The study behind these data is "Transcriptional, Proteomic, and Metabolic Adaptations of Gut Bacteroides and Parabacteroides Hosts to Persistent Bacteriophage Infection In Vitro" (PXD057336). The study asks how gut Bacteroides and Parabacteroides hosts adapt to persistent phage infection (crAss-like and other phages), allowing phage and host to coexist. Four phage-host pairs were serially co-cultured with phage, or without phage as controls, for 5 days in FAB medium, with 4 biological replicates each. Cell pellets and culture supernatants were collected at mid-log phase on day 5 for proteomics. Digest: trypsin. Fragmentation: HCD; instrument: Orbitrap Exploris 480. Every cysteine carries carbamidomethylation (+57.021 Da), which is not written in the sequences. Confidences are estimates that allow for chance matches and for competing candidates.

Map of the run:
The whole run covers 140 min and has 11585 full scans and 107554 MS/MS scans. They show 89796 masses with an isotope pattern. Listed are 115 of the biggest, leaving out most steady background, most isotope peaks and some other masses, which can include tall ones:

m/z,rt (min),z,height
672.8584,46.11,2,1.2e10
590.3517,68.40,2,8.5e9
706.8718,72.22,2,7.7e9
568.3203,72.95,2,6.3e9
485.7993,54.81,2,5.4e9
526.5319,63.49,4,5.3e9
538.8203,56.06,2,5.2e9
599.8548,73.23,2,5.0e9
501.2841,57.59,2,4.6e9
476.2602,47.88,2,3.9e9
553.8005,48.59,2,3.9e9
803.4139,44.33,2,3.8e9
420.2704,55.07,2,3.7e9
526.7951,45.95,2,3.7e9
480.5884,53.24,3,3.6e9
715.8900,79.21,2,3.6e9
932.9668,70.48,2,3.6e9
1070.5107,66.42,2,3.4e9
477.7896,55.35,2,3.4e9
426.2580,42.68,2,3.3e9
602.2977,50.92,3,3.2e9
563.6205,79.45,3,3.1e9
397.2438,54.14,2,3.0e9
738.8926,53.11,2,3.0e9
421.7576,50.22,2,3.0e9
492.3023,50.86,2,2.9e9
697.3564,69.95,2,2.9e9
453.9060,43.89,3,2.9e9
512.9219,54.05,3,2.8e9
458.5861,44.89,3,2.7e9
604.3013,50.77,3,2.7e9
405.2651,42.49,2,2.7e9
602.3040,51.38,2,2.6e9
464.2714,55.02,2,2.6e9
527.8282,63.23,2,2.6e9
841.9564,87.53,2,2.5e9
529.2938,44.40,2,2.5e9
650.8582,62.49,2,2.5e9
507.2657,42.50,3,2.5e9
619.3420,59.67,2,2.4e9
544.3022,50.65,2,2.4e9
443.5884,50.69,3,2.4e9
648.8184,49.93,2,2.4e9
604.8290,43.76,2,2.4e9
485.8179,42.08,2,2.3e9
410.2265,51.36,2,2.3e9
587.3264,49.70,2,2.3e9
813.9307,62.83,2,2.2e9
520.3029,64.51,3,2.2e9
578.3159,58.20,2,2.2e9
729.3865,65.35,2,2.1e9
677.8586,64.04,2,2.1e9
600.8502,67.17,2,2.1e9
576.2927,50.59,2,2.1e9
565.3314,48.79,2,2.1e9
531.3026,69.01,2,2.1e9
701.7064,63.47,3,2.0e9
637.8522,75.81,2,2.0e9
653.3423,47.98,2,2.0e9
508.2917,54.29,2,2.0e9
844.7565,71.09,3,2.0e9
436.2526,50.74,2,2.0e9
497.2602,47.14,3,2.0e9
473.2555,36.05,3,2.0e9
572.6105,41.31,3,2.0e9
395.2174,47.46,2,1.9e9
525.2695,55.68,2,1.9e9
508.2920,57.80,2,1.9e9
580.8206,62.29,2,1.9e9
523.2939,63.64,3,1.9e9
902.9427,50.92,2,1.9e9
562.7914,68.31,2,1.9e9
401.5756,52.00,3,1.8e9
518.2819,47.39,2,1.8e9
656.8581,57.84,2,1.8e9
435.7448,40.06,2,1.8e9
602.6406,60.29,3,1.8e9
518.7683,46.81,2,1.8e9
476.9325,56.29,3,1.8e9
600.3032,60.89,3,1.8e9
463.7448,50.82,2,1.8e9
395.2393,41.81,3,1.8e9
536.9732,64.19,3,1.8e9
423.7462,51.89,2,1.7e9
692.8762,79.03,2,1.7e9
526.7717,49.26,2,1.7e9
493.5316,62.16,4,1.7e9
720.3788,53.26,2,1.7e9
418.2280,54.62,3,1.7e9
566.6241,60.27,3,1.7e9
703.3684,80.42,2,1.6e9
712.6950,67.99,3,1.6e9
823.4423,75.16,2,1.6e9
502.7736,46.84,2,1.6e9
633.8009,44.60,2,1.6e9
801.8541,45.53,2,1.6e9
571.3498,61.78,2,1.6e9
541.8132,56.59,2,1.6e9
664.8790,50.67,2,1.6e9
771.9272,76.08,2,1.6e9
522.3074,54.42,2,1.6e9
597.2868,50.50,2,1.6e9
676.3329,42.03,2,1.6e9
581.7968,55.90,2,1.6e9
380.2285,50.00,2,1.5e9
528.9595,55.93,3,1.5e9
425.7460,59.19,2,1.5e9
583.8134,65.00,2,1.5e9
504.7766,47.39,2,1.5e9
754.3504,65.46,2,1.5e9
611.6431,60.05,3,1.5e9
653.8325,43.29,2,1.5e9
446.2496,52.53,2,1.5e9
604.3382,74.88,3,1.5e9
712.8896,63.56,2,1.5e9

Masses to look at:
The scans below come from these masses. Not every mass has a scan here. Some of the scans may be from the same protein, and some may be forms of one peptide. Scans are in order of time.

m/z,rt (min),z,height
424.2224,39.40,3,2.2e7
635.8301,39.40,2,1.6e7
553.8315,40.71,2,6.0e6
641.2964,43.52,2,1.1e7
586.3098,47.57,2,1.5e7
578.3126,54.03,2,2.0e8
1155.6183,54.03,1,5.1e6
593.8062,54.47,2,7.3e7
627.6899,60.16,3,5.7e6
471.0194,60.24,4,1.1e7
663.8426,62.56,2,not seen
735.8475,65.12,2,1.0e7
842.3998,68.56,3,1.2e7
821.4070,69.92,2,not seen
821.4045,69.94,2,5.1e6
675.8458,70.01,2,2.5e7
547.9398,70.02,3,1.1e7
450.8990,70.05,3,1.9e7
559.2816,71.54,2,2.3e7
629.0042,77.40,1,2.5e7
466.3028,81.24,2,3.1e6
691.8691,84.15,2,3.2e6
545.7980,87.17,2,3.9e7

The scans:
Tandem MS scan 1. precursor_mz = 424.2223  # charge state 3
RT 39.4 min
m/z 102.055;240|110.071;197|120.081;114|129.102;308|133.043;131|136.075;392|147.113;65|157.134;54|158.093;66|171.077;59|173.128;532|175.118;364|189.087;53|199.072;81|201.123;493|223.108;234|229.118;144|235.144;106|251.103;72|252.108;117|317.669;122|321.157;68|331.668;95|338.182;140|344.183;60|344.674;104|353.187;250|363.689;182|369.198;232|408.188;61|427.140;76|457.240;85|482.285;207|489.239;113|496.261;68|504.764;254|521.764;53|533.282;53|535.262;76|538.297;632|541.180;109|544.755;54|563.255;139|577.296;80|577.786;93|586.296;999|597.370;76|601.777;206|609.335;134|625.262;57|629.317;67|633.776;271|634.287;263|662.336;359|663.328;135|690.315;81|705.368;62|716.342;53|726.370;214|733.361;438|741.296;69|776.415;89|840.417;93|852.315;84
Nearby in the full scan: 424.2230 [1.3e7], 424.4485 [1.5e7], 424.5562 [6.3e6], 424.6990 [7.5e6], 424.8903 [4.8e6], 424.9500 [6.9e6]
Matches:
#1 VYRNEAISYR, very high
Source protein: Phenylalanine--tRNA ligase alpha subunit (pheS, A0AAQ0LMS5, Bacteroides intestinalis)
Peaks accounted for: imm(E) = 102.055, imm(Y) = 136.075, y1-NH3 = 158.093, internal IS-CO = 173.128, y1 = 175.118, internal IS = 201.123, internal SY-CO = 223.108, a2 = 235.144, internal SY = 251.103, y2-NH3 = 321.157, b5 2+ = 331.668, y2 = 338.182, y3-NH3 = 408.188, y8 2+ = 504.764, b4 = 533.282, y4 = 538.297, internal YRNE = 563.255, y9-H2O 2+ = 577.296, y9-NH3 2+ = 577.786, y9 2+ = 586.296, y5 = 609.335, a6 = 705.368, b6-NH3 = 716.342, b6 = 733.361
Probably mixed in: VESLCEHNPM[Oxidation]LGHR [z=4] - b2 = 229.118, y3 = 369.198, y4 = 482.285, y5 = 629.317, y6 = 726.370, y7 = 840.417

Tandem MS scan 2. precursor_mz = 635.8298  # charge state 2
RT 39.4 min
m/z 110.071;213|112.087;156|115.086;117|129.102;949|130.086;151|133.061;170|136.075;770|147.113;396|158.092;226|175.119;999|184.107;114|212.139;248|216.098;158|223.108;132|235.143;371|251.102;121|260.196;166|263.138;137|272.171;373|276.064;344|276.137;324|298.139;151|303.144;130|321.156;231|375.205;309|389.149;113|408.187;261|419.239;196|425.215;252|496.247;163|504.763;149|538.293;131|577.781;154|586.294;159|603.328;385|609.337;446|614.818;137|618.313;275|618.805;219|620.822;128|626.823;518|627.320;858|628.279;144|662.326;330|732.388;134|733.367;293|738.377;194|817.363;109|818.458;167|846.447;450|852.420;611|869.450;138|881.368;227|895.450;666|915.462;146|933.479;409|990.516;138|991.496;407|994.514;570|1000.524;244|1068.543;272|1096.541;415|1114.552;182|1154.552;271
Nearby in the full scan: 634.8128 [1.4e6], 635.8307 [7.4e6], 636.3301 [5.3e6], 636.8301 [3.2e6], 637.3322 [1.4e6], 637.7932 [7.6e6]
The same neutral mass as scan 1, in a different charge state and at about the same time. The peaks in common include scan 1's b6, y1, y4, y5, y8 2+ and y9 2+.
Matches:
#1 VYRNEAISYR, very high
Source protein: Phenylalanine--tRNA ligase alpha subunit (pheS, A0AAQ0LMS5, Bacteroides intestinalis)
Peaks accounted for: imm(R-NH3) = 112.087, imm(Y) = 136.075, y1-NH3 = 158.092, y1 = 175.119, internal SY-CO = 223.108, a2 = 235.143, internal SY = 251.102, b2 = 263.138, y2-NH3 = 321.156, y3-NH3 = 408.187, b3 = 419.239, y3 = 425.215, y8-NH3 2+ = 496.247, y8 2+ = 504.763, y4 = 538.293, y9-NH3 2+ = 577.781, y9 2+ = 586.294, y5 = 609.337, parent-H2O 2+ = 626.823, parent-NH3 2+ = 627.320, b5 = 662.326, b6 = 733.367, y6 = 738.377, b7 = 846.447, y7 = 852.420, b8-H2O = 915.462, b8 = 933.479, y8-H2O = 990.516, y8-NH3 = 991.496, a9 = 1068.543, b9 = 1096.541, y9-NH3 = 1154.552

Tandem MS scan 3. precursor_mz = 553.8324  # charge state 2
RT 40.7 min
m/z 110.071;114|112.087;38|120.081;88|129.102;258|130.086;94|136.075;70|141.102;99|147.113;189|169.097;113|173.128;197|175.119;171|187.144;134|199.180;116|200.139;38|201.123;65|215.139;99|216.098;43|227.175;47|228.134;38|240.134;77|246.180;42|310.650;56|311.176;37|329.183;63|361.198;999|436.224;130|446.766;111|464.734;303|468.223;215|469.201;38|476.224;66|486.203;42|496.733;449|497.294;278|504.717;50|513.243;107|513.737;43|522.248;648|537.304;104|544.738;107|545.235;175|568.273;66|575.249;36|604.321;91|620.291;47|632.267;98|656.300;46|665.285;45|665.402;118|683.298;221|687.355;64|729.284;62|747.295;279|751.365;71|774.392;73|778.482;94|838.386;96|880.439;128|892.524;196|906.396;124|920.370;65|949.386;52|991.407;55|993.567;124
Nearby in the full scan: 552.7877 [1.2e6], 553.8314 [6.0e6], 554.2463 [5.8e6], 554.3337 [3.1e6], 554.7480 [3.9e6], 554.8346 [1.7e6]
Matches:
#1 ITNLKYQVK, very high
Source protein: Phenylalanine--tRNA ligase alpha subunit (pheS, A0AAQ0LMS5, Bacteroides intestinalis)
Peaks accounted for: y1-H2O = 129.102, y1-NH3 = 130.086, imm(Y) = 136.075, y1 = 147.113, a2 = 187.144, b2 = 215.139, y2 = 246.180, b3-H2O = 311.176, b3 = 329.183, y7 2+ = 446.766, y8 2+ = 497.294, y4 = 537.304, y5 = 665.402, y6 = 778.482, y7 = 892.524, y8 = 993.567

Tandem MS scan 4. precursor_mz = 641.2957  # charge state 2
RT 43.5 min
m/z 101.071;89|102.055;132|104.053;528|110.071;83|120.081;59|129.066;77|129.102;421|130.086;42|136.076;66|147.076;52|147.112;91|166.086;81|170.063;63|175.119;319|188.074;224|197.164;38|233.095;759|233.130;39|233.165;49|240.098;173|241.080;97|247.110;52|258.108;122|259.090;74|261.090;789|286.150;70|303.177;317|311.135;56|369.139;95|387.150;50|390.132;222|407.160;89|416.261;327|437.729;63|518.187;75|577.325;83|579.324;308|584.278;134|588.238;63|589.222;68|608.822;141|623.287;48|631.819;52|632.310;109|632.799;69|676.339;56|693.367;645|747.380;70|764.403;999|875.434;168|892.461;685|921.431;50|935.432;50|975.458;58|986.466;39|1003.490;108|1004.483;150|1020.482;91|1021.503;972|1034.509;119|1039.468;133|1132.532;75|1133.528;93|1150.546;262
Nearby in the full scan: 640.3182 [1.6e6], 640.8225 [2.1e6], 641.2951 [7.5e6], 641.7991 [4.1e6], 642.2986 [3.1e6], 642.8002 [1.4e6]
Matches:
#1 MEEQANYIQR, very high
Source protein: ATP-binding protein (DW712_09930, A0A414LBE7, Bacteroides intestinalis)
Peaks accounted for: imm(Q) = 101.071, imm(E) = 102.055, imm(M) = 104.053, imm(Y) = 136.076, y1 = 175.119, a2 = 233.095, internal EQ-H2O = 240.098, internal EE-H2O = 241.080, internal EQ = 258.108, internal EE = 259.090, b2 = 261.090, y2-NH3 = 286.150, y2 = 303.177, internal EEQ-H2O = 369.139, internal EEQ = 387.150, b3 = 390.132, y3 = 416.261, b4 = 518.187, y4 = 579.324, b5 = 589.222, y5-NH3 = 676.339, y5 = 693.367, y6-NH3 = 747.380, y6 = 764.403, y7-NH3 = 875.434, y7 = 892.461, y8-H2O = 1003.490, y8-NH3 = 1004.483, y8 = 1021.503, y9-H2O = 1132.532, y9-NH3 = 1133.528, y9 = 1150.546

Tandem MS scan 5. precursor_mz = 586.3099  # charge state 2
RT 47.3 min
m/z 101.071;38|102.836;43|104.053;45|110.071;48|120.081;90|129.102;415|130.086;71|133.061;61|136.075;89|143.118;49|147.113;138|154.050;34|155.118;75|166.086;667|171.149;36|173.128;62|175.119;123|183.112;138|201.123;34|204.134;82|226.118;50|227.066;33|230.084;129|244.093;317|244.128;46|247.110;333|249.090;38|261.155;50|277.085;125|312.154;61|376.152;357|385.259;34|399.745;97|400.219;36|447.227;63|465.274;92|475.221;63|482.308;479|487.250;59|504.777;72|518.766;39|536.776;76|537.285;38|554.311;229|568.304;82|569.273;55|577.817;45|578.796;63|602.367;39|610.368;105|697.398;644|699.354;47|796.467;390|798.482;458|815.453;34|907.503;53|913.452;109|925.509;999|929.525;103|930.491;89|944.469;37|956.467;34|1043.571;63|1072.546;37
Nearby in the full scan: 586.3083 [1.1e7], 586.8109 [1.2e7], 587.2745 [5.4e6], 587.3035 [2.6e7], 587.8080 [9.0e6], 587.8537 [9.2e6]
Matches:
#1 VM[Oxidation]EVSQPPIR, very high
Source protein: Phenylalanine--tRNA ligase alpha subunit (pheS, A0AAQ0LMS5, Bacteroides intestinalis)
Peaks accounted for: imm(Q) = 101.071, imm(M) = 104.053, y1 = 175.119, b2-CH4SO = 183.112, internal QP = 226.118, b2 = 247.110, internal M[Oxidation]E-CO = 249.090, internal M[Oxidation]E = 277.085, b3-CH4SO = 312.154, b3 = 376.152, y3 = 385.259, a4 = 447.227, b4 = 475.221, y4 = 482.308, y9-CH4SO 2+ = 504.777, y9 2+ = 536.776, parent-CH4SO 2+ = 554.311, y5 = 610.368, y6 = 697.398, y7 = 796.467, y8-H2O = 907.503, y8 = 925.509, y9 = 1072.546

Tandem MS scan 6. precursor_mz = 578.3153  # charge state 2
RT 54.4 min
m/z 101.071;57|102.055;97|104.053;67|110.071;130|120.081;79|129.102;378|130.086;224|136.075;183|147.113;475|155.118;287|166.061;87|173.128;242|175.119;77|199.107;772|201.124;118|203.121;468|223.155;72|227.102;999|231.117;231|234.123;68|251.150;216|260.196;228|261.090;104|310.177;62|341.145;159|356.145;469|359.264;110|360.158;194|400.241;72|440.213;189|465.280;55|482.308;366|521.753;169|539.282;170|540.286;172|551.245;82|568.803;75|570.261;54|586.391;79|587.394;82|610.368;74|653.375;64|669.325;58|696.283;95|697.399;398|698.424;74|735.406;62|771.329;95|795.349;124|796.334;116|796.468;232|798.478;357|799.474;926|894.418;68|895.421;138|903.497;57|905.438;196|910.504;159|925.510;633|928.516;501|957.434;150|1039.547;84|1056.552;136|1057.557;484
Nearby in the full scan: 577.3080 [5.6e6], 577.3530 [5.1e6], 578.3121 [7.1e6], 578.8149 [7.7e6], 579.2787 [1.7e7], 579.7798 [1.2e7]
Against scan 5, this peptide measures about 15.99 Da lighter. The peaks in common include that scan's y1, y4, y5, y6, y7 and y8. Moved by the same mass: scan 5's b2 to 231.117, b3 to 360.158, y9 to 1056.552.
Matches:
#1 VMEVSQPPIR, very high
Source protein: Phenylalanine--tRNA ligase alpha subunit (pheS, A0AAQ0LMS5, Bacteroides intestinalis)
Peaks accounted for: imm(Q) = 101.071, imm(E) = 102.055, imm(M) = 104.053, y1 = 175.119, a2 = 203.121, b2 = 231.117, b3 = 360.158, y4-NH3 = 465.280, y4 = 482.308, y5 = 610.368, y6 = 697.399, y7 = 796.468, y8 = 925.510, y9 = 1056.552

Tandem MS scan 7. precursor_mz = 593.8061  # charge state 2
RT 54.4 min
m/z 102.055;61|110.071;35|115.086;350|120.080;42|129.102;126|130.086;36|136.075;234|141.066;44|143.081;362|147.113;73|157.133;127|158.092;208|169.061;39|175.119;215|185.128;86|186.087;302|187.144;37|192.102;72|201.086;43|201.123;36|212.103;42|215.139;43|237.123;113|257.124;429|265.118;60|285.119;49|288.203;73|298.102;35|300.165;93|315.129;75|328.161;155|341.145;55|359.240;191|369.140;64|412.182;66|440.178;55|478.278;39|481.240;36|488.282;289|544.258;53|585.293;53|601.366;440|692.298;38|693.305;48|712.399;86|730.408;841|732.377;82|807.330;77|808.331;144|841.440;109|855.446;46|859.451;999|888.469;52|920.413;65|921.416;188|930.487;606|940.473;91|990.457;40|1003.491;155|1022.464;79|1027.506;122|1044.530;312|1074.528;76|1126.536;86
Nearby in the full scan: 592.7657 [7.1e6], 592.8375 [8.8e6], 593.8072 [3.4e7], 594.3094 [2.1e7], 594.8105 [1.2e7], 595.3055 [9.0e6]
Matches:
#1 AANAEELEALR, very high
Source protein: Phenylalanine--tRNA ligase alpha subunit (pheS, A0AAQ0LMS5, Bacteroides intestinalis)
Peaks accounted for: imm(E) = 102.055, a2 = 115.086, b2 = 143.081, y1-NH3 = 158.092, y1 = 175.119, internal AN = 186.087, internal AE = 201.086, b3 = 257.124, y2 = 288.203, a4 = 300.165, internal NAE = 315.129, b4 = 328.161, y3 = 359.240, b5-NH3 = 440.178, y4 = 488.282, parent-NH3 2+ = 585.293, y5 = 601.366, y6-H2O = 712.399, y6 = 730.408, y7-H2O = 841.440, y7 = 859.451, y8 = 930.487, y9-NH3 = 1027.506, y9 = 1044.530
Probably mixed in: LADGVEVEVEK [z=2] - y1 = 147.113, b2 = 185.128, y6 = 732.377, y8 = 888.469, y9 = 1003.491, y10 = 1074.528

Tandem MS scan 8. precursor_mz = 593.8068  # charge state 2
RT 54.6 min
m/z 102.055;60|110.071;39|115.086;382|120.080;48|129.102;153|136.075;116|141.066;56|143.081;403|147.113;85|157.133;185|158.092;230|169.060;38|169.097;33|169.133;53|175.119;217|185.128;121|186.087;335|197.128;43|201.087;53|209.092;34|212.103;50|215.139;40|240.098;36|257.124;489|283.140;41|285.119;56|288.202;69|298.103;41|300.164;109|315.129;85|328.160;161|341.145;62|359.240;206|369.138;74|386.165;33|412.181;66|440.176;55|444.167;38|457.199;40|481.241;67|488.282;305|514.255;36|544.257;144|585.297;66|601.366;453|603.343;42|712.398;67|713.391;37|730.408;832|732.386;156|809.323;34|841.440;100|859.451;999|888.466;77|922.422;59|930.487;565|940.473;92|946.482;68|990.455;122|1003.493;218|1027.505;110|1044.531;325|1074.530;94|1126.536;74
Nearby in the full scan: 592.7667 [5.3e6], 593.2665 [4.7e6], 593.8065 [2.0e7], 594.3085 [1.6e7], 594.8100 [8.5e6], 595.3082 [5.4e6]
The same precursor as scan 7 and at about the same time. The peaks in common include scan 7's y2, y3, y4, y5, y6, y7, y8 and y9.
Matches:
#1 AANAEELEALR, very high
Source protein: Phenylalanine--tRNA ligase alpha subunit (pheS, A0AAQ0LMS5, Bacteroides intestinalis)
Peaks accounted for: imm(E) = 102.055, a2 = 115.086, b2 = 143.081, internal AL-CO = 157.133, y1-NH3 = 158.092, y1 = 175.119, internal AL = 185.128, internal AN = 186.087, internal AE = 201.087, b3-NH3 = 240.098, b3 = 257.124, y2 = 288.202, a4 = 300.164, internal NAE = 315.129, b4 = 328.160, y3 = 359.240, internal ANAE = 386.165, b5-NH3 = 440.176, b5 = 457.199, y4 = 488.282, y9-NH3 2+ = 514.255, parent-NH3 2+ = 585.297, y5 = 601.366, y6-H2O = 712.398, y6 = 730.408, y7-H2O = 841.440, y7 = 859.451, y8 = 930.487, y9-NH3 = 1027.505, y9 = 1044.531

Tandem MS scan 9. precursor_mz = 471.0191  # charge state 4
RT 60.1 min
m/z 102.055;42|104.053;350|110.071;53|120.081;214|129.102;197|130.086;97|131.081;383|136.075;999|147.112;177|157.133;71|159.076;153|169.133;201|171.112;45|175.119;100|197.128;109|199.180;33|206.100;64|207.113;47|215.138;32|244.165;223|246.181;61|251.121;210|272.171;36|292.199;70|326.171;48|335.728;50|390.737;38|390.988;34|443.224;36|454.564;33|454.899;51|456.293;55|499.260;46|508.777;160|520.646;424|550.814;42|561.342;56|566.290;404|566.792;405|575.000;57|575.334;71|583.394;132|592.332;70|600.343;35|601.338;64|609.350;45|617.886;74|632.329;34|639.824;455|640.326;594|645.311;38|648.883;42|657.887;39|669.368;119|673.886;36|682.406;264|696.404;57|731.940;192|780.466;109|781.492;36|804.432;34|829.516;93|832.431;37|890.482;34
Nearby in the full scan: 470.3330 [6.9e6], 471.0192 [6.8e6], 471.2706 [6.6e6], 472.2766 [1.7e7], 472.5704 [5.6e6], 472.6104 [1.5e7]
Matches:
#1 SAYPVELGTRHPLTIVK, very high
Source protein: Phenylalanine--tRNA ligase alpha subunit (pheS, A0AAQ0LMS5, Bacteroides intestinalis)
Peaks accounted for: imm(E) = 102.055, imm(H) = 110.071, y1-H2O = 129.102, y1-NH3 = 130.086, a2 = 131.081, imm(Y) = 136.075, y1 = 147.112, b2 = 159.076, y2 = 246.181, internal PVE = 326.171, y6 2+ = 335.728, y14 4+ = 390.737, y14 4+ isotope = 390.988, y14 3+ = 520.646, y10 2+ = 561.342, y15 3+ = 575.000, y15 3+ isotope = 575.334, y11 2+ = 617.886, y12-NH3 2+ = 673.886, y12 2+ = 682.406, y13 2+ = 731.940, y14 2+ = 780.466

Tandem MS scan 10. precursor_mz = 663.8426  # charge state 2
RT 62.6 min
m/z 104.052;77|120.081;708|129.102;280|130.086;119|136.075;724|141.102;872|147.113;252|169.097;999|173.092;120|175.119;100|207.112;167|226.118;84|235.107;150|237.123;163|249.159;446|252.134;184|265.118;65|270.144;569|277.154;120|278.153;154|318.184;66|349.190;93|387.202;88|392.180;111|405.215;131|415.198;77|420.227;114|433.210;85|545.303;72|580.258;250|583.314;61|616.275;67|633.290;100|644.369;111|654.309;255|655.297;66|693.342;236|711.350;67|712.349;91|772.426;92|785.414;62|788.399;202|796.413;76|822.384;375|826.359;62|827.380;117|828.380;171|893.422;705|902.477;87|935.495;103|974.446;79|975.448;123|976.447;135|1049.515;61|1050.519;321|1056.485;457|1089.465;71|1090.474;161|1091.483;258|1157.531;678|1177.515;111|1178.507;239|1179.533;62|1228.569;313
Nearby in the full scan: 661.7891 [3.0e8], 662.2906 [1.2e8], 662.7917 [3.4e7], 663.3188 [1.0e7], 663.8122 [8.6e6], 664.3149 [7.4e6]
Matches:
#1 YLDYQVNIGNK, high
Source protein: ATP-binding protein (DW712_09930, A0A414LBE7, Bacteroides intestinalis)
Peaks accounted for: y1-H2O = 129.102, y1-NH3 = 130.086, imm(Y) = 136.075, y1 = 147.113, a2 = 249.159, b2 = 277.154, b3 = 392.180, y5 = 545.303, y6 = 644.369, y7 = 772.426, y8 = 935.495, y9 = 1050.519

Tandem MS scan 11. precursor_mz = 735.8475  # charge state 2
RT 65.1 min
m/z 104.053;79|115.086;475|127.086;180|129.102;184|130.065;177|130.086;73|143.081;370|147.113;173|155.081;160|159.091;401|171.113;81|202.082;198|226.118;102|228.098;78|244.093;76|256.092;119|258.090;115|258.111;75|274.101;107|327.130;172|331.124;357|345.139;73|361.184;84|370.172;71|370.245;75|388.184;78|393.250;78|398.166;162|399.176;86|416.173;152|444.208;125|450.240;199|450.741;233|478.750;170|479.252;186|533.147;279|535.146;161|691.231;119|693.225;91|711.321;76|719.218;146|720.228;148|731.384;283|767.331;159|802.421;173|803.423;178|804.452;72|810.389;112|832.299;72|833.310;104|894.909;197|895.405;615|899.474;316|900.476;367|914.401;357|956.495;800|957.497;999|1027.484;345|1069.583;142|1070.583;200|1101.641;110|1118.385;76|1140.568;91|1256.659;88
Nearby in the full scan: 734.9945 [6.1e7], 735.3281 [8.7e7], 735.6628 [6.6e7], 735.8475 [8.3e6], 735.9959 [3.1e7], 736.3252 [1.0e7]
Matches:
#1 SNEIIFYQDGER, high
Source protein: ATP-binding protein (DW712_09930, A0A414LBE7, Bacteroides intestinalis)
Peaks accounted for: b2 = 202.082, b3 = 331.124, y3 = 361.184, b4 = 444.208, y6 = 767.331, y7 = 914.401, y8 = 1027.484, y9 = 1140.568
Probably mixed in: AADGTPCCDWIGPAGSGHFVK [z=3] - b2 = 143.081, y1 = 147.113, y3 = 393.250, y7 = 731.384, y8 = 802.421, y9 = 899.474, y10 = 956.495, y11 = 1069.583

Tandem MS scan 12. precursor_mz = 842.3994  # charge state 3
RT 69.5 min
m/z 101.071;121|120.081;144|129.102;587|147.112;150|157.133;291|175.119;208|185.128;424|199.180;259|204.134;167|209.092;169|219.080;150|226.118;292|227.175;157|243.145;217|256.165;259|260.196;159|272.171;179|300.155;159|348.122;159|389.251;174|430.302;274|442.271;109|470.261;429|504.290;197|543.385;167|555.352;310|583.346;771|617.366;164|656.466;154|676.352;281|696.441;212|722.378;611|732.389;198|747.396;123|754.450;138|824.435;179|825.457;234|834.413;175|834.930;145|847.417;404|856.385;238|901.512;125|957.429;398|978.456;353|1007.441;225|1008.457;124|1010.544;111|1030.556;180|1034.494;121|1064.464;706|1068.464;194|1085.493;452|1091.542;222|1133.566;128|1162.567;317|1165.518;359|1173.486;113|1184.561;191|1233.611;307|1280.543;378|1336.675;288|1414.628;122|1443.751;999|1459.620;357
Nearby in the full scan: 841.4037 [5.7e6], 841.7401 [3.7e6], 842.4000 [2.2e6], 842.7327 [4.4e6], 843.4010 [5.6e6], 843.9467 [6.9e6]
Matches:
#1 IAALKEQFESQDTGCDDIDLTR, very high
Source protein: Phenylalanine--tRNA ligase alpha subunit (pheS, A0AAQ0LMS5, Bacteroides intestinalis)
Peaks accounted for: imm(Q) = 101.071, imm(F) = 120.081, a2 = 157.133, y1 = 175.119, b2 = 185.128, b3 = 256.165, y3 = 389.251, y5 = 617.366, y6 = 732.389, b7 = 754.450, y7 = 847.417, b8 = 901.512, y8 = 1007.441, b9 = 1030.556, y9 = 1064.464, y10 = 1165.518, y11 = 1280.543
Probably mixed in: ILDCVQTGYM[Oxidation]LNDK [z=2] - y1 = 147.112, b2 = 227.175, y7 = 856.385, y8 = 957.429, y9 = 1085.493, y10 = 1184.561, y12 = 1459.620

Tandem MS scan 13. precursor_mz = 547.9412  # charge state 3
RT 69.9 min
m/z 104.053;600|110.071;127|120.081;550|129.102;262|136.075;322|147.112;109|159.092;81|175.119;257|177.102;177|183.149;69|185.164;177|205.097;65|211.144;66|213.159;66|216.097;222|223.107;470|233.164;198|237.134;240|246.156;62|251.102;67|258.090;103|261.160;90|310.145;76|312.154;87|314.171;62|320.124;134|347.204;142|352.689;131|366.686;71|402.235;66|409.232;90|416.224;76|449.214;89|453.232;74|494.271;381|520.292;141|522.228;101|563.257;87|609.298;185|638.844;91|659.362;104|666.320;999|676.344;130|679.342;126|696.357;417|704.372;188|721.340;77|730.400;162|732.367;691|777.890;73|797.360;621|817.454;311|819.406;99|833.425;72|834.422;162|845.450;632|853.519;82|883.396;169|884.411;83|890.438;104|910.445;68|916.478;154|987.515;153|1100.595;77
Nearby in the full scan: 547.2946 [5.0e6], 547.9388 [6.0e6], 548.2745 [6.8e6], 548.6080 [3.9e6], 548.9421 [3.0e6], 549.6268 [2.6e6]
Matches:
#1 SYDRPLIMGDFTAR, very high
Source protein: ATP-binding protein (DW712_09930, A0A414LBE7, Bacteroides intestinalis)
Peaks accounted for: imm(M) = 104.053, imm(F) = 120.081, imm(Y) = 136.075, y1 = 175.119, internal PL-CO = 183.149, internal PL = 211.144, a2 = 223.107, y2 = 246.156, b2 = 251.102, b5 2+ = 310.145, internal GDF = 320.124, y3 = 347.204, b6 2+ = 366.686, y4 = 494.271, b4 = 522.228, y5 = 609.298, y11 2+ = 638.844, y6 = 666.320, y12 2+ = 696.357, a6 = 704.372, b6 = 732.367, y13 2+ = 777.890, y7 = 797.360, a7 = 817.454, b7 = 845.450, y8 = 910.445
Probably mixed in: NTAPCIAWAAYHIR [z=3] - b2 = 216.097, y5 = 659.362, y6 = 730.400, y7 = 916.478, y8 = 987.515, y9 = 1100.595

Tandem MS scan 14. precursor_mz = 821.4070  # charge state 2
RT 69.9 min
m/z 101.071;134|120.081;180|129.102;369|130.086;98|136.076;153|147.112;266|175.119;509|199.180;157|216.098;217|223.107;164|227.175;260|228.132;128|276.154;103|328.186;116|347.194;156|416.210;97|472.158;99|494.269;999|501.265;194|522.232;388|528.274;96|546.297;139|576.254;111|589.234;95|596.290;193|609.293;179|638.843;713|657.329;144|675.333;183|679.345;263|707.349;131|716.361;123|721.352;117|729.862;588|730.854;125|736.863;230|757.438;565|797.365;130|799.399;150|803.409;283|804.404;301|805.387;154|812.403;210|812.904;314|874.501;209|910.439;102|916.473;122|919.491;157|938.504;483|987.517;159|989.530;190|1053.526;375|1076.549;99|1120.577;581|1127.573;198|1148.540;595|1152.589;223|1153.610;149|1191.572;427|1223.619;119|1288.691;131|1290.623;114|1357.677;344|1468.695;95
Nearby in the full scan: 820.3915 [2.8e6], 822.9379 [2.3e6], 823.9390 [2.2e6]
Same neutral mass as scan 13, at another charge and at about the same time. Shared peaks include that scan's b4, y1, y4, y5, y7, y8 and y11 2+.
Matches:
#1 SYDRPLIMGDFTAR, very high
Source protein: ATP-binding protein (DW712_09930, A0A414LBE7, Bacteroides intestinalis)
Peaks accounted for: imm(F) = 120.081, imm(Y) = 136.076, y1 = 175.119, a2 = 223.107, y4 = 494.269, b4 = 522.232, y5 = 609.293, y11 2+ = 638.843, y7 = 797.365, parent-H2O 2+ = 812.403, parent-NH3 2+ = 812.904, y8 = 910.439, y10 = 1120.577, b10 = 1148.540

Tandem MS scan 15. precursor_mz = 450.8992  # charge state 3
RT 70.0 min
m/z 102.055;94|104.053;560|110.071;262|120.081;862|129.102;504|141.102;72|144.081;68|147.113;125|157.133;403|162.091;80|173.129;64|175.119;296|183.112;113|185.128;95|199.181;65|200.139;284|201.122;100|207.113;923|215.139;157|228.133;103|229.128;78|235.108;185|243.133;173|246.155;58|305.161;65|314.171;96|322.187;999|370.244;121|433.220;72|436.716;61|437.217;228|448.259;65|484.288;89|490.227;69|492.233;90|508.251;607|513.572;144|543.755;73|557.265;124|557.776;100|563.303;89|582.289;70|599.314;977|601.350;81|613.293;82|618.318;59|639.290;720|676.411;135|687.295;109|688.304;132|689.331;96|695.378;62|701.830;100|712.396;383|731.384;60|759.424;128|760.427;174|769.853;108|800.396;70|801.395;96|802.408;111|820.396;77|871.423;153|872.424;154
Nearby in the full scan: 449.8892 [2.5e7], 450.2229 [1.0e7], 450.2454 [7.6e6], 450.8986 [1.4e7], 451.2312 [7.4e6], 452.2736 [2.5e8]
Matches:
#1 KGAINDLMADFR, very high
Source protein: Phenylalanine--tRNA ligase alpha subunit (pheS, A0AAQ0LMS5, Bacteroides intestinalis)
Peaks accounted for: imm(M) = 104.053, b3-H2O 2+ = 120.081, internal AI-CO = 157.133, y1 = 175.119, internal AI = 185.128, internal IN-CO = 200.139, internal IN = 228.133, y2-NH3 = 305.161, y2 = 322.187, b4 = 370.244, y3 = 437.217, b5 = 484.288, y4 = 508.251, b6-NH3 = 582.289, b6 = 599.314, y5 = 639.290, b7-NH3 = 695.378, b7 = 712.396

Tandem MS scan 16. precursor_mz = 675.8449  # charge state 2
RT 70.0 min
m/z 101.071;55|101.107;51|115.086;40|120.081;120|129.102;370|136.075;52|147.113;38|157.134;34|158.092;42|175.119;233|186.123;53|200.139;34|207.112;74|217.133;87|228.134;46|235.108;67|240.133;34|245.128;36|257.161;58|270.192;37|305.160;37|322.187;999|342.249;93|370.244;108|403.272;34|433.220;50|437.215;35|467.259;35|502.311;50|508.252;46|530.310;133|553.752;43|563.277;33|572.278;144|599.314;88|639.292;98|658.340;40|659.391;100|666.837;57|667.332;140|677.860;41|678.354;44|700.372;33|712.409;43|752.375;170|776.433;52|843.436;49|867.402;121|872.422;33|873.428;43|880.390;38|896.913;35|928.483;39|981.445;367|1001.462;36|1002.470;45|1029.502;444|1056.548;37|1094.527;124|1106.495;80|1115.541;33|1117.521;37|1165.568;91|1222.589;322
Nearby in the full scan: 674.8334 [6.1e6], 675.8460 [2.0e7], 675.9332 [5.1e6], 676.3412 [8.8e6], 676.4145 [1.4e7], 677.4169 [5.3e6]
Same neutral mass as scan 15, in a different charge state and at about the same time. The peaks in common include that scan's b4, b6, y1, y2, y3, y4 and y5.
Matches:
#1 KGAINDLMADFR, very high
Source protein: Phenylalanine--tRNA ligase alpha subunit (pheS, A0AAQ0LMS5, Bacteroides intestinalis)
Peaks accounted for: a1 = 101.107, imm(F) = 120.081, y1-NH3 = 158.092, y1 = 175.119, b2 = 186.123, internal IN-CO = 200.139, internal IN = 228.134, b3-NH3 = 240.133, b3 = 257.161, y2-NH3 = 305.160, y2 = 322.187, a4 = 342.249, b4 = 370.244, y3 = 437.215, b5-NH3 = 467.259, y4 = 508.252, b6 = 599.314, y5 = 639.292, parent-H2O 2+ = 666.837, parent-NH3 2+ = 667.332, y6 = 752.375, b8 = 843.436, y7 = 867.402, y8 = 981.445, b10 = 1029.502, y9 = 1094.527, y10 = 1165.568, y11 = 1222.589

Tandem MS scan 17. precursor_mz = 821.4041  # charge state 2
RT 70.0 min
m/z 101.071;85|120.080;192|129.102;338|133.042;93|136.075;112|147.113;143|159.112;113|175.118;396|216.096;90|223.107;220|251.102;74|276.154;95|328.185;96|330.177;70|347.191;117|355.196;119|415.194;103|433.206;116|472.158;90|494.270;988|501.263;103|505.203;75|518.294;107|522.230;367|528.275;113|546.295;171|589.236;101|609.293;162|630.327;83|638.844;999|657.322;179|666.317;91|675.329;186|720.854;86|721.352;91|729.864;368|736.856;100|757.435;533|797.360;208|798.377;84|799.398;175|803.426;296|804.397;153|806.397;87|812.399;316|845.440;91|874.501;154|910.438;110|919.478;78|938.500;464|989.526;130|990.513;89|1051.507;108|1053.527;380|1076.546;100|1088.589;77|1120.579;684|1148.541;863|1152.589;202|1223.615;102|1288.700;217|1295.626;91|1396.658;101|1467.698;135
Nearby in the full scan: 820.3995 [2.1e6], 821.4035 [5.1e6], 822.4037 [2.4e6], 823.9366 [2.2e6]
Same precursor as scan 14 and at about the same time. The peaks in common include that scan's b10, y1, y4, y5, y7, y8, y10 and y11 2+.
Matches:
#1 SYDRPLIMGDFTAR, very high
Source protein: ATP-binding protein (DW712_09930, A0A414LBE7, Bacteroides intestinalis)
Peaks accounted for: imm(F) = 120.080, imm(Y) = 136.075, y1 = 175.118, a2 = 223.107, b2 = 251.102, y3-NH3 = 330.177, y4 = 494.270, b4-NH3 = 505.203, b4 = 522.230, y5 = 609.293, y11-NH3 2+ = 630.327, y11 2+ = 638.844, y6 = 666.317, y7 = 797.360, parent-H2O 2+ = 812.399, b7 = 845.440, y8 = 910.438, y10 = 1120.579, b10 = 1148.541, b12 = 1396.658, b13 = 1467.698

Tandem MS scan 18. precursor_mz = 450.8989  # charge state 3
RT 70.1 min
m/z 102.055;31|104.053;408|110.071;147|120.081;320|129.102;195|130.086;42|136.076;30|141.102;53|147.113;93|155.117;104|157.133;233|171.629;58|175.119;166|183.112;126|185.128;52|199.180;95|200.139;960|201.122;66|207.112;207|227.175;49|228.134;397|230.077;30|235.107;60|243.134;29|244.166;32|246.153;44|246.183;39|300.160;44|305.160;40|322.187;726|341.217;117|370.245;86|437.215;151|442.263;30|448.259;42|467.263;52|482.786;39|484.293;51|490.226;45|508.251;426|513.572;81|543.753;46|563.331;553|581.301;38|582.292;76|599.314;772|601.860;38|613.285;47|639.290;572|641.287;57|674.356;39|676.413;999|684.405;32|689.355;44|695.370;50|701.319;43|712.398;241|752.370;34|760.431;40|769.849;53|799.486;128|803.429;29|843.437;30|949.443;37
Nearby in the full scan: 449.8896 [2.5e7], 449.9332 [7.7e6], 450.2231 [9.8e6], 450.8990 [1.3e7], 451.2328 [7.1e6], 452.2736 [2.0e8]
The same neutral mass as scan 16, at another charge and at about the same time. The peaks in common include that scan's b6, b8, y1, y2, y3, y4, y5 and y6.
Matches:
#1 KGAINDLMADFR, very high
Source protein: Phenylalanine--tRNA ligase alpha subunit (pheS, A0AAQ0LMS5, Bacteroides intestinalis)
Peaks accounted for: imm(M) = 104.053, b3-H2O 2+ = 120.081, internal AI-CO = 157.133, y1 = 175.119, internal AI = 185.128, internal IN-CO = 200.139, internal IN = 228.134, internal ND = 230.077, b6 2+ = 300.160, y2-NH3 = 305.160, y2 = 322.187, b4 = 370.245, y3 = 437.215, b5-NH3 = 467.263, y4 = 508.251, b6-H2O = 581.301, b6-NH3 = 582.292, b6 = 599.314, y5 = 639.290, a7 = 684.405, b7-NH3 = 695.370, b7 = 712.398, y6 = 752.370, b8 = 843.437

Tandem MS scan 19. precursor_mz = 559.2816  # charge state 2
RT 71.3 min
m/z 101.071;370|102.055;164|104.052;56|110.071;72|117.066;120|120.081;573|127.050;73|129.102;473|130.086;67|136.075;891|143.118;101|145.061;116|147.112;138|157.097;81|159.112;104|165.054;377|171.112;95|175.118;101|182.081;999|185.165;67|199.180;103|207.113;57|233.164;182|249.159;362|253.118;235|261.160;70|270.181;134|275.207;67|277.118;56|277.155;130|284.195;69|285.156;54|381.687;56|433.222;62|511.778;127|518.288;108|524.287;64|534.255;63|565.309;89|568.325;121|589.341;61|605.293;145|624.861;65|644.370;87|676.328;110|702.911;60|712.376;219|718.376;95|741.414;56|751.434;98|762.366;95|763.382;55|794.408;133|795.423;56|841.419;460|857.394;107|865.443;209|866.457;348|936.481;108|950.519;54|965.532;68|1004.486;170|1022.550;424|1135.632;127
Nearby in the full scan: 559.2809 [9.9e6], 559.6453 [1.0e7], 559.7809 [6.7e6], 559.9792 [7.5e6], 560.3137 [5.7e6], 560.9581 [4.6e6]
Matches:
#1 FLKEFEAAY, very high
Source protein: Phenylalanine--tRNA ligase alpha subunit (pheS, A0AAQ0LMS5, Bacteroides intestinalis)
Peaks accounted for: imm(E) = 102.055, imm(F) = 120.081, imm(Y) = 136.075, y1 = 182.081, a2 = 233.164, y2 = 253.118, b2 = 261.160, b7 2+ = 433.222, internal KEFE = 534.255, b6 = 794.408, y7 = 857.394, b7 = 865.443, b8 = 936.481
Probably mixed in: GSQGVLLGVDSEFIKK [z=3] - b2 = 145.061, y1 = 147.112, y2 = 275.207, y6 = 751.434, y7 = 866.457, y8 = 965.532, y9 = 1022.550, y10 = 1135.632

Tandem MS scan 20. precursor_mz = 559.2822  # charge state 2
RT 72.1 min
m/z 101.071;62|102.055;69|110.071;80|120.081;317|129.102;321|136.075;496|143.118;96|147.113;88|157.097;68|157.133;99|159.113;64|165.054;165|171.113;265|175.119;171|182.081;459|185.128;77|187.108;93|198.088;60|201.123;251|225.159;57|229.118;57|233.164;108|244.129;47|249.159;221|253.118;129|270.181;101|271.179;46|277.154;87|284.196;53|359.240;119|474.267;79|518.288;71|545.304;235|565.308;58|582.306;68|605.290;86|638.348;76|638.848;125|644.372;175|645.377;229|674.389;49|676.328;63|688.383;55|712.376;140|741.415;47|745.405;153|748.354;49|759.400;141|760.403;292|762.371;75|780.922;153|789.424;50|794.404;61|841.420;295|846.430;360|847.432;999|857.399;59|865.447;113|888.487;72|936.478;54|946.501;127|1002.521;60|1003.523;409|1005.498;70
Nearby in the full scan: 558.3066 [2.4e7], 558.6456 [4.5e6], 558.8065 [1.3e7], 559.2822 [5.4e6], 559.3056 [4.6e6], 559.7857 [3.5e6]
Same precursor as scan 19. Recurring here: that scan's b6, b7, b8, y1, y2 and y7.
Matches:
#1 FLKEFEAAY, very high
Source protein: Phenylalanine--tRNA ligase alpha subunit (pheS, A0AAQ0LMS5, Bacteroides intestinalis)
Peaks accounted for: imm(E) = 102.055, imm(F) = 120.081, imm(Y) = 136.075, y1 = 182.081, a2 = 233.164, y2 = 253.118, b4 = 518.288, b6 = 794.404, b7-H2O = 847.432, y7 = 857.399, b7 = 865.447, b8 = 936.478
Probably mixed in: LGVSDVADAIR [z=2] - b2 = 171.113, y1 = 175.119, b3 = 270.181, y3 = 359.240, y4 = 474.267, y5 = 545.304, y6 = 644.372, y7 = 759.400, y8 = 846.430, y10 = 1002.521

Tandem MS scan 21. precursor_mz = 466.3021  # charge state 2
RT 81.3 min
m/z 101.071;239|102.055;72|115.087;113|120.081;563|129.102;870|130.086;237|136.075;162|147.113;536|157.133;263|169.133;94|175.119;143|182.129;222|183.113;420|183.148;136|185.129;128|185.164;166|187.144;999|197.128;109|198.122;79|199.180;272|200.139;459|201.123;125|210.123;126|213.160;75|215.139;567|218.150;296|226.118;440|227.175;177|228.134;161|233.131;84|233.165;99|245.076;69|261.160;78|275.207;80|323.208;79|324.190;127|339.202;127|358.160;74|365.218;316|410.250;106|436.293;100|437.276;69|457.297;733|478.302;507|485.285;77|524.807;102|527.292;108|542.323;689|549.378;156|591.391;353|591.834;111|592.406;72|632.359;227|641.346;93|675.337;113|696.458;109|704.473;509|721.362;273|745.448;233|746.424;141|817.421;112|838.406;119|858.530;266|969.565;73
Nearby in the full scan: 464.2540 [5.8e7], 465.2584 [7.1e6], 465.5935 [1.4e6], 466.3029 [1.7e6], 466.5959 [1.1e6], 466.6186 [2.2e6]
Matches:
#1 QVLLLFAK, very high
Source protein: Phenylalanine--tRNA ligase alpha subunit (pheS, A0AAQ0LMS5, Bacteroides intestinalis)
Peaks accounted for: a1 = 101.071, imm(F) = 120.081, y1-H2O = 129.102, y1-NH3 = 130.086, y1 = 147.113, a2 = 200.139, y2-NH3 = 201.123, b2-H2O = 210.123, y2 = 218.150, b2 = 228.134, b3-H2O = 323.208, b3-NH3 = 324.190, y3 = 365.218, b4-H2O = 436.293, b4-NH3 = 437.276, parent-H2O 2+ = 457.297, y4 = 478.302, b5-H2O = 549.378, y5 = 591.391, y6 = 704.473

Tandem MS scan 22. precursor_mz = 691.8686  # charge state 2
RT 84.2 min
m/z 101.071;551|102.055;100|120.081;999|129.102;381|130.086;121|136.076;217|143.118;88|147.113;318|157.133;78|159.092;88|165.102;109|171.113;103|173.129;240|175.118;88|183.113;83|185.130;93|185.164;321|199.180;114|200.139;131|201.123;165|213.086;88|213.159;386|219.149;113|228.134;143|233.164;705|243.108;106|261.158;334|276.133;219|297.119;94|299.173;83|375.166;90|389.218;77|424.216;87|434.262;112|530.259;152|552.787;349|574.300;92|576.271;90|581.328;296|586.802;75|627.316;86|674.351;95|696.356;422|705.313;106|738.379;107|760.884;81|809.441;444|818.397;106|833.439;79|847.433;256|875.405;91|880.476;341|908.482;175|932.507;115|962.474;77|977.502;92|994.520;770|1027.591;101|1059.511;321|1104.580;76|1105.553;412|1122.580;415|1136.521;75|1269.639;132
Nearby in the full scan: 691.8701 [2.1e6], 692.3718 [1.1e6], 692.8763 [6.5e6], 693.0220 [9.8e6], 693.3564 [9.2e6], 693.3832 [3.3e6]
Matches:
#1 IFQNALDFSSIK, very high
Source protein: Hemolysin C (tlyC, A0A6N2XCH3, Bacteroides intestinalis)
Peaks accounted for: imm(Q) = 101.071, imm(F) = 120.081, y1-H2O = 129.102, y1-NH3 = 130.086, y1 = 147.113, internal AL-CO = 157.133, internal SI-CO = 173.129, internal SI-H2O = 183.113, internal AL = 185.130, internal SI = 201.123, a2 = 233.164, internal QN = 243.108, b2 = 261.158, internal FQ = 276.133, internal NAL = 299.173, b3 = 389.218, y4 = 434.262, y10-H2O 2+ = 552.787, b5 = 574.300, y5 = 581.328, y6 = 696.356, y7 = 809.441, y8 = 880.476, y9-NH3 = 977.502, y9 = 994.520, y10 = 1122.580, y11 = 1269.639

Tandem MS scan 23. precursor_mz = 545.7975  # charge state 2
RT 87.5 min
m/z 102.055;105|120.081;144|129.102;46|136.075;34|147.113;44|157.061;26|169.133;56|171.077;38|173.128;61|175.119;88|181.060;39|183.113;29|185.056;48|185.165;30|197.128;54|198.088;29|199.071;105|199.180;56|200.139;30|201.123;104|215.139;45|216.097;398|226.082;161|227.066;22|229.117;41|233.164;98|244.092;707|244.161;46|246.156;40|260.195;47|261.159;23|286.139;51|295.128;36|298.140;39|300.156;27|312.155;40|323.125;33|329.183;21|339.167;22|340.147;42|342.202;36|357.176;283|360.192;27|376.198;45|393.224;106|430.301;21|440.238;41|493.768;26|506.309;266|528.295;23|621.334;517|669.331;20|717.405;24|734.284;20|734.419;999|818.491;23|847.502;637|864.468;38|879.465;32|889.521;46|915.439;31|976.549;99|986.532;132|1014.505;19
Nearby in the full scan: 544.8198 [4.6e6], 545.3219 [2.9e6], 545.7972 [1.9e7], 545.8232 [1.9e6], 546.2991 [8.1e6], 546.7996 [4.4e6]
Matches:
#1 NEIIDIFAR, very high
Source protein: Phenylalanine--tRNA ligase alpha subunit (pheS, A0AAQ0LMS5, Bacteroides intestinalis)
Peaks accounted for: imm(E) = 102.055, imm(F) = 120.081, y1 = 175.119, internal ID-CO = 201.123, a2 = 216.097, b2-H2O = 226.082, b2-NH3 = 227.066, internal ID = 229.117, internal IF-CO = 233.164, b2 = 244.092, y2 = 246.156, internal IF = 261.159, a3 = 329.183, b3-H2O = 339.167, b3-NH3 = 340.147, internal IID = 342.202, b3 = 357.176, y3-NH3 = 376.198, y3 = 393.224, y4 = 506.309, y5 = 621.334, y6 = 734.419, y7 = 847.502, y8 = 976.549

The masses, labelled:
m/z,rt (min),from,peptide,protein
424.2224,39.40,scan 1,VYRNEAISYR,pheS
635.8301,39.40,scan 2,VYRNEAISYR,pheS
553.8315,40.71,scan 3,ITNLKYQVK,pheS
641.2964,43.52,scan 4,MEEQANYIQR,ATP-binding protein (A0A414LBE7)
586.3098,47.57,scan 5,VM[Oxidation]EVSQPPIR,pheS
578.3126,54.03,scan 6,VMEVSQPPIR,pheS
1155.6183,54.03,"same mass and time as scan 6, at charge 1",VMEVSQPPIR,pheS
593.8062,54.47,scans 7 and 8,AANAEELEALR,pheS
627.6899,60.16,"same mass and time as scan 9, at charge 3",SAYPVELGTRHPLTIVK,pheS
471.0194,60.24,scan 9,SAYPVELGTRHPLTIVK,pheS
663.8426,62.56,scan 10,YLDYQVNIGNK,ATP-binding protein (A0A414LBE7)
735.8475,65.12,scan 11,SNEIIFYQDGER,ATP-binding protein (A0A414LBE7)
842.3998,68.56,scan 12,IAALKEQFESQDTGCDDIDLTR,pheS
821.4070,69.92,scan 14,SYDRPLIMGDFTAR,ATP-binding protein (A0A414LBE7)
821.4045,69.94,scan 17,SYDRPLIMGDFTAR,ATP-binding protein (A0A414LBE7)
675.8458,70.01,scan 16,KGAINDLMADFR,pheS
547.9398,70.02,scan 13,SYDRPLIMGDFTAR,ATP-binding protein (A0A414LBE7)
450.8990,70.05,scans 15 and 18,KGAINDLMADFR,pheS
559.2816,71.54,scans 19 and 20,FLKEFEAAY,pheS
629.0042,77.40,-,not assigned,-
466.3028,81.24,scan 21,QVLLLFAK,pheS
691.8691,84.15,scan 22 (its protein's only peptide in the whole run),IFQNALDFSSIK,tlyC (rests on one peptide)
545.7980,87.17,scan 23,NEIIDIFAR,pheS

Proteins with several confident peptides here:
- Scans 1, 2, 3, 5, 6, 7, 8, 9, 12, 15, 16, 18, 19, 20, 21 and 23: 10 peptides of Phenylalanine--tRNA ligase alpha subunit (pheS, A0AAQ0LMS5, Bacteroides intestinalis). These scans cover residues 17-27, 34-45, 70-117, 174-183, 190-199, 223-230, 311-319 and 331-339 of its 339 residues.
- Scans 4, 10, 11, 13, 14 and 17: 4 peptides of ATP-binding protein (DW712_09930, A0A414LBE7, Bacteroides intestinalis). These scans cover residues 1-10, 86-99, 120-130 and 174-185 of its 280 residues.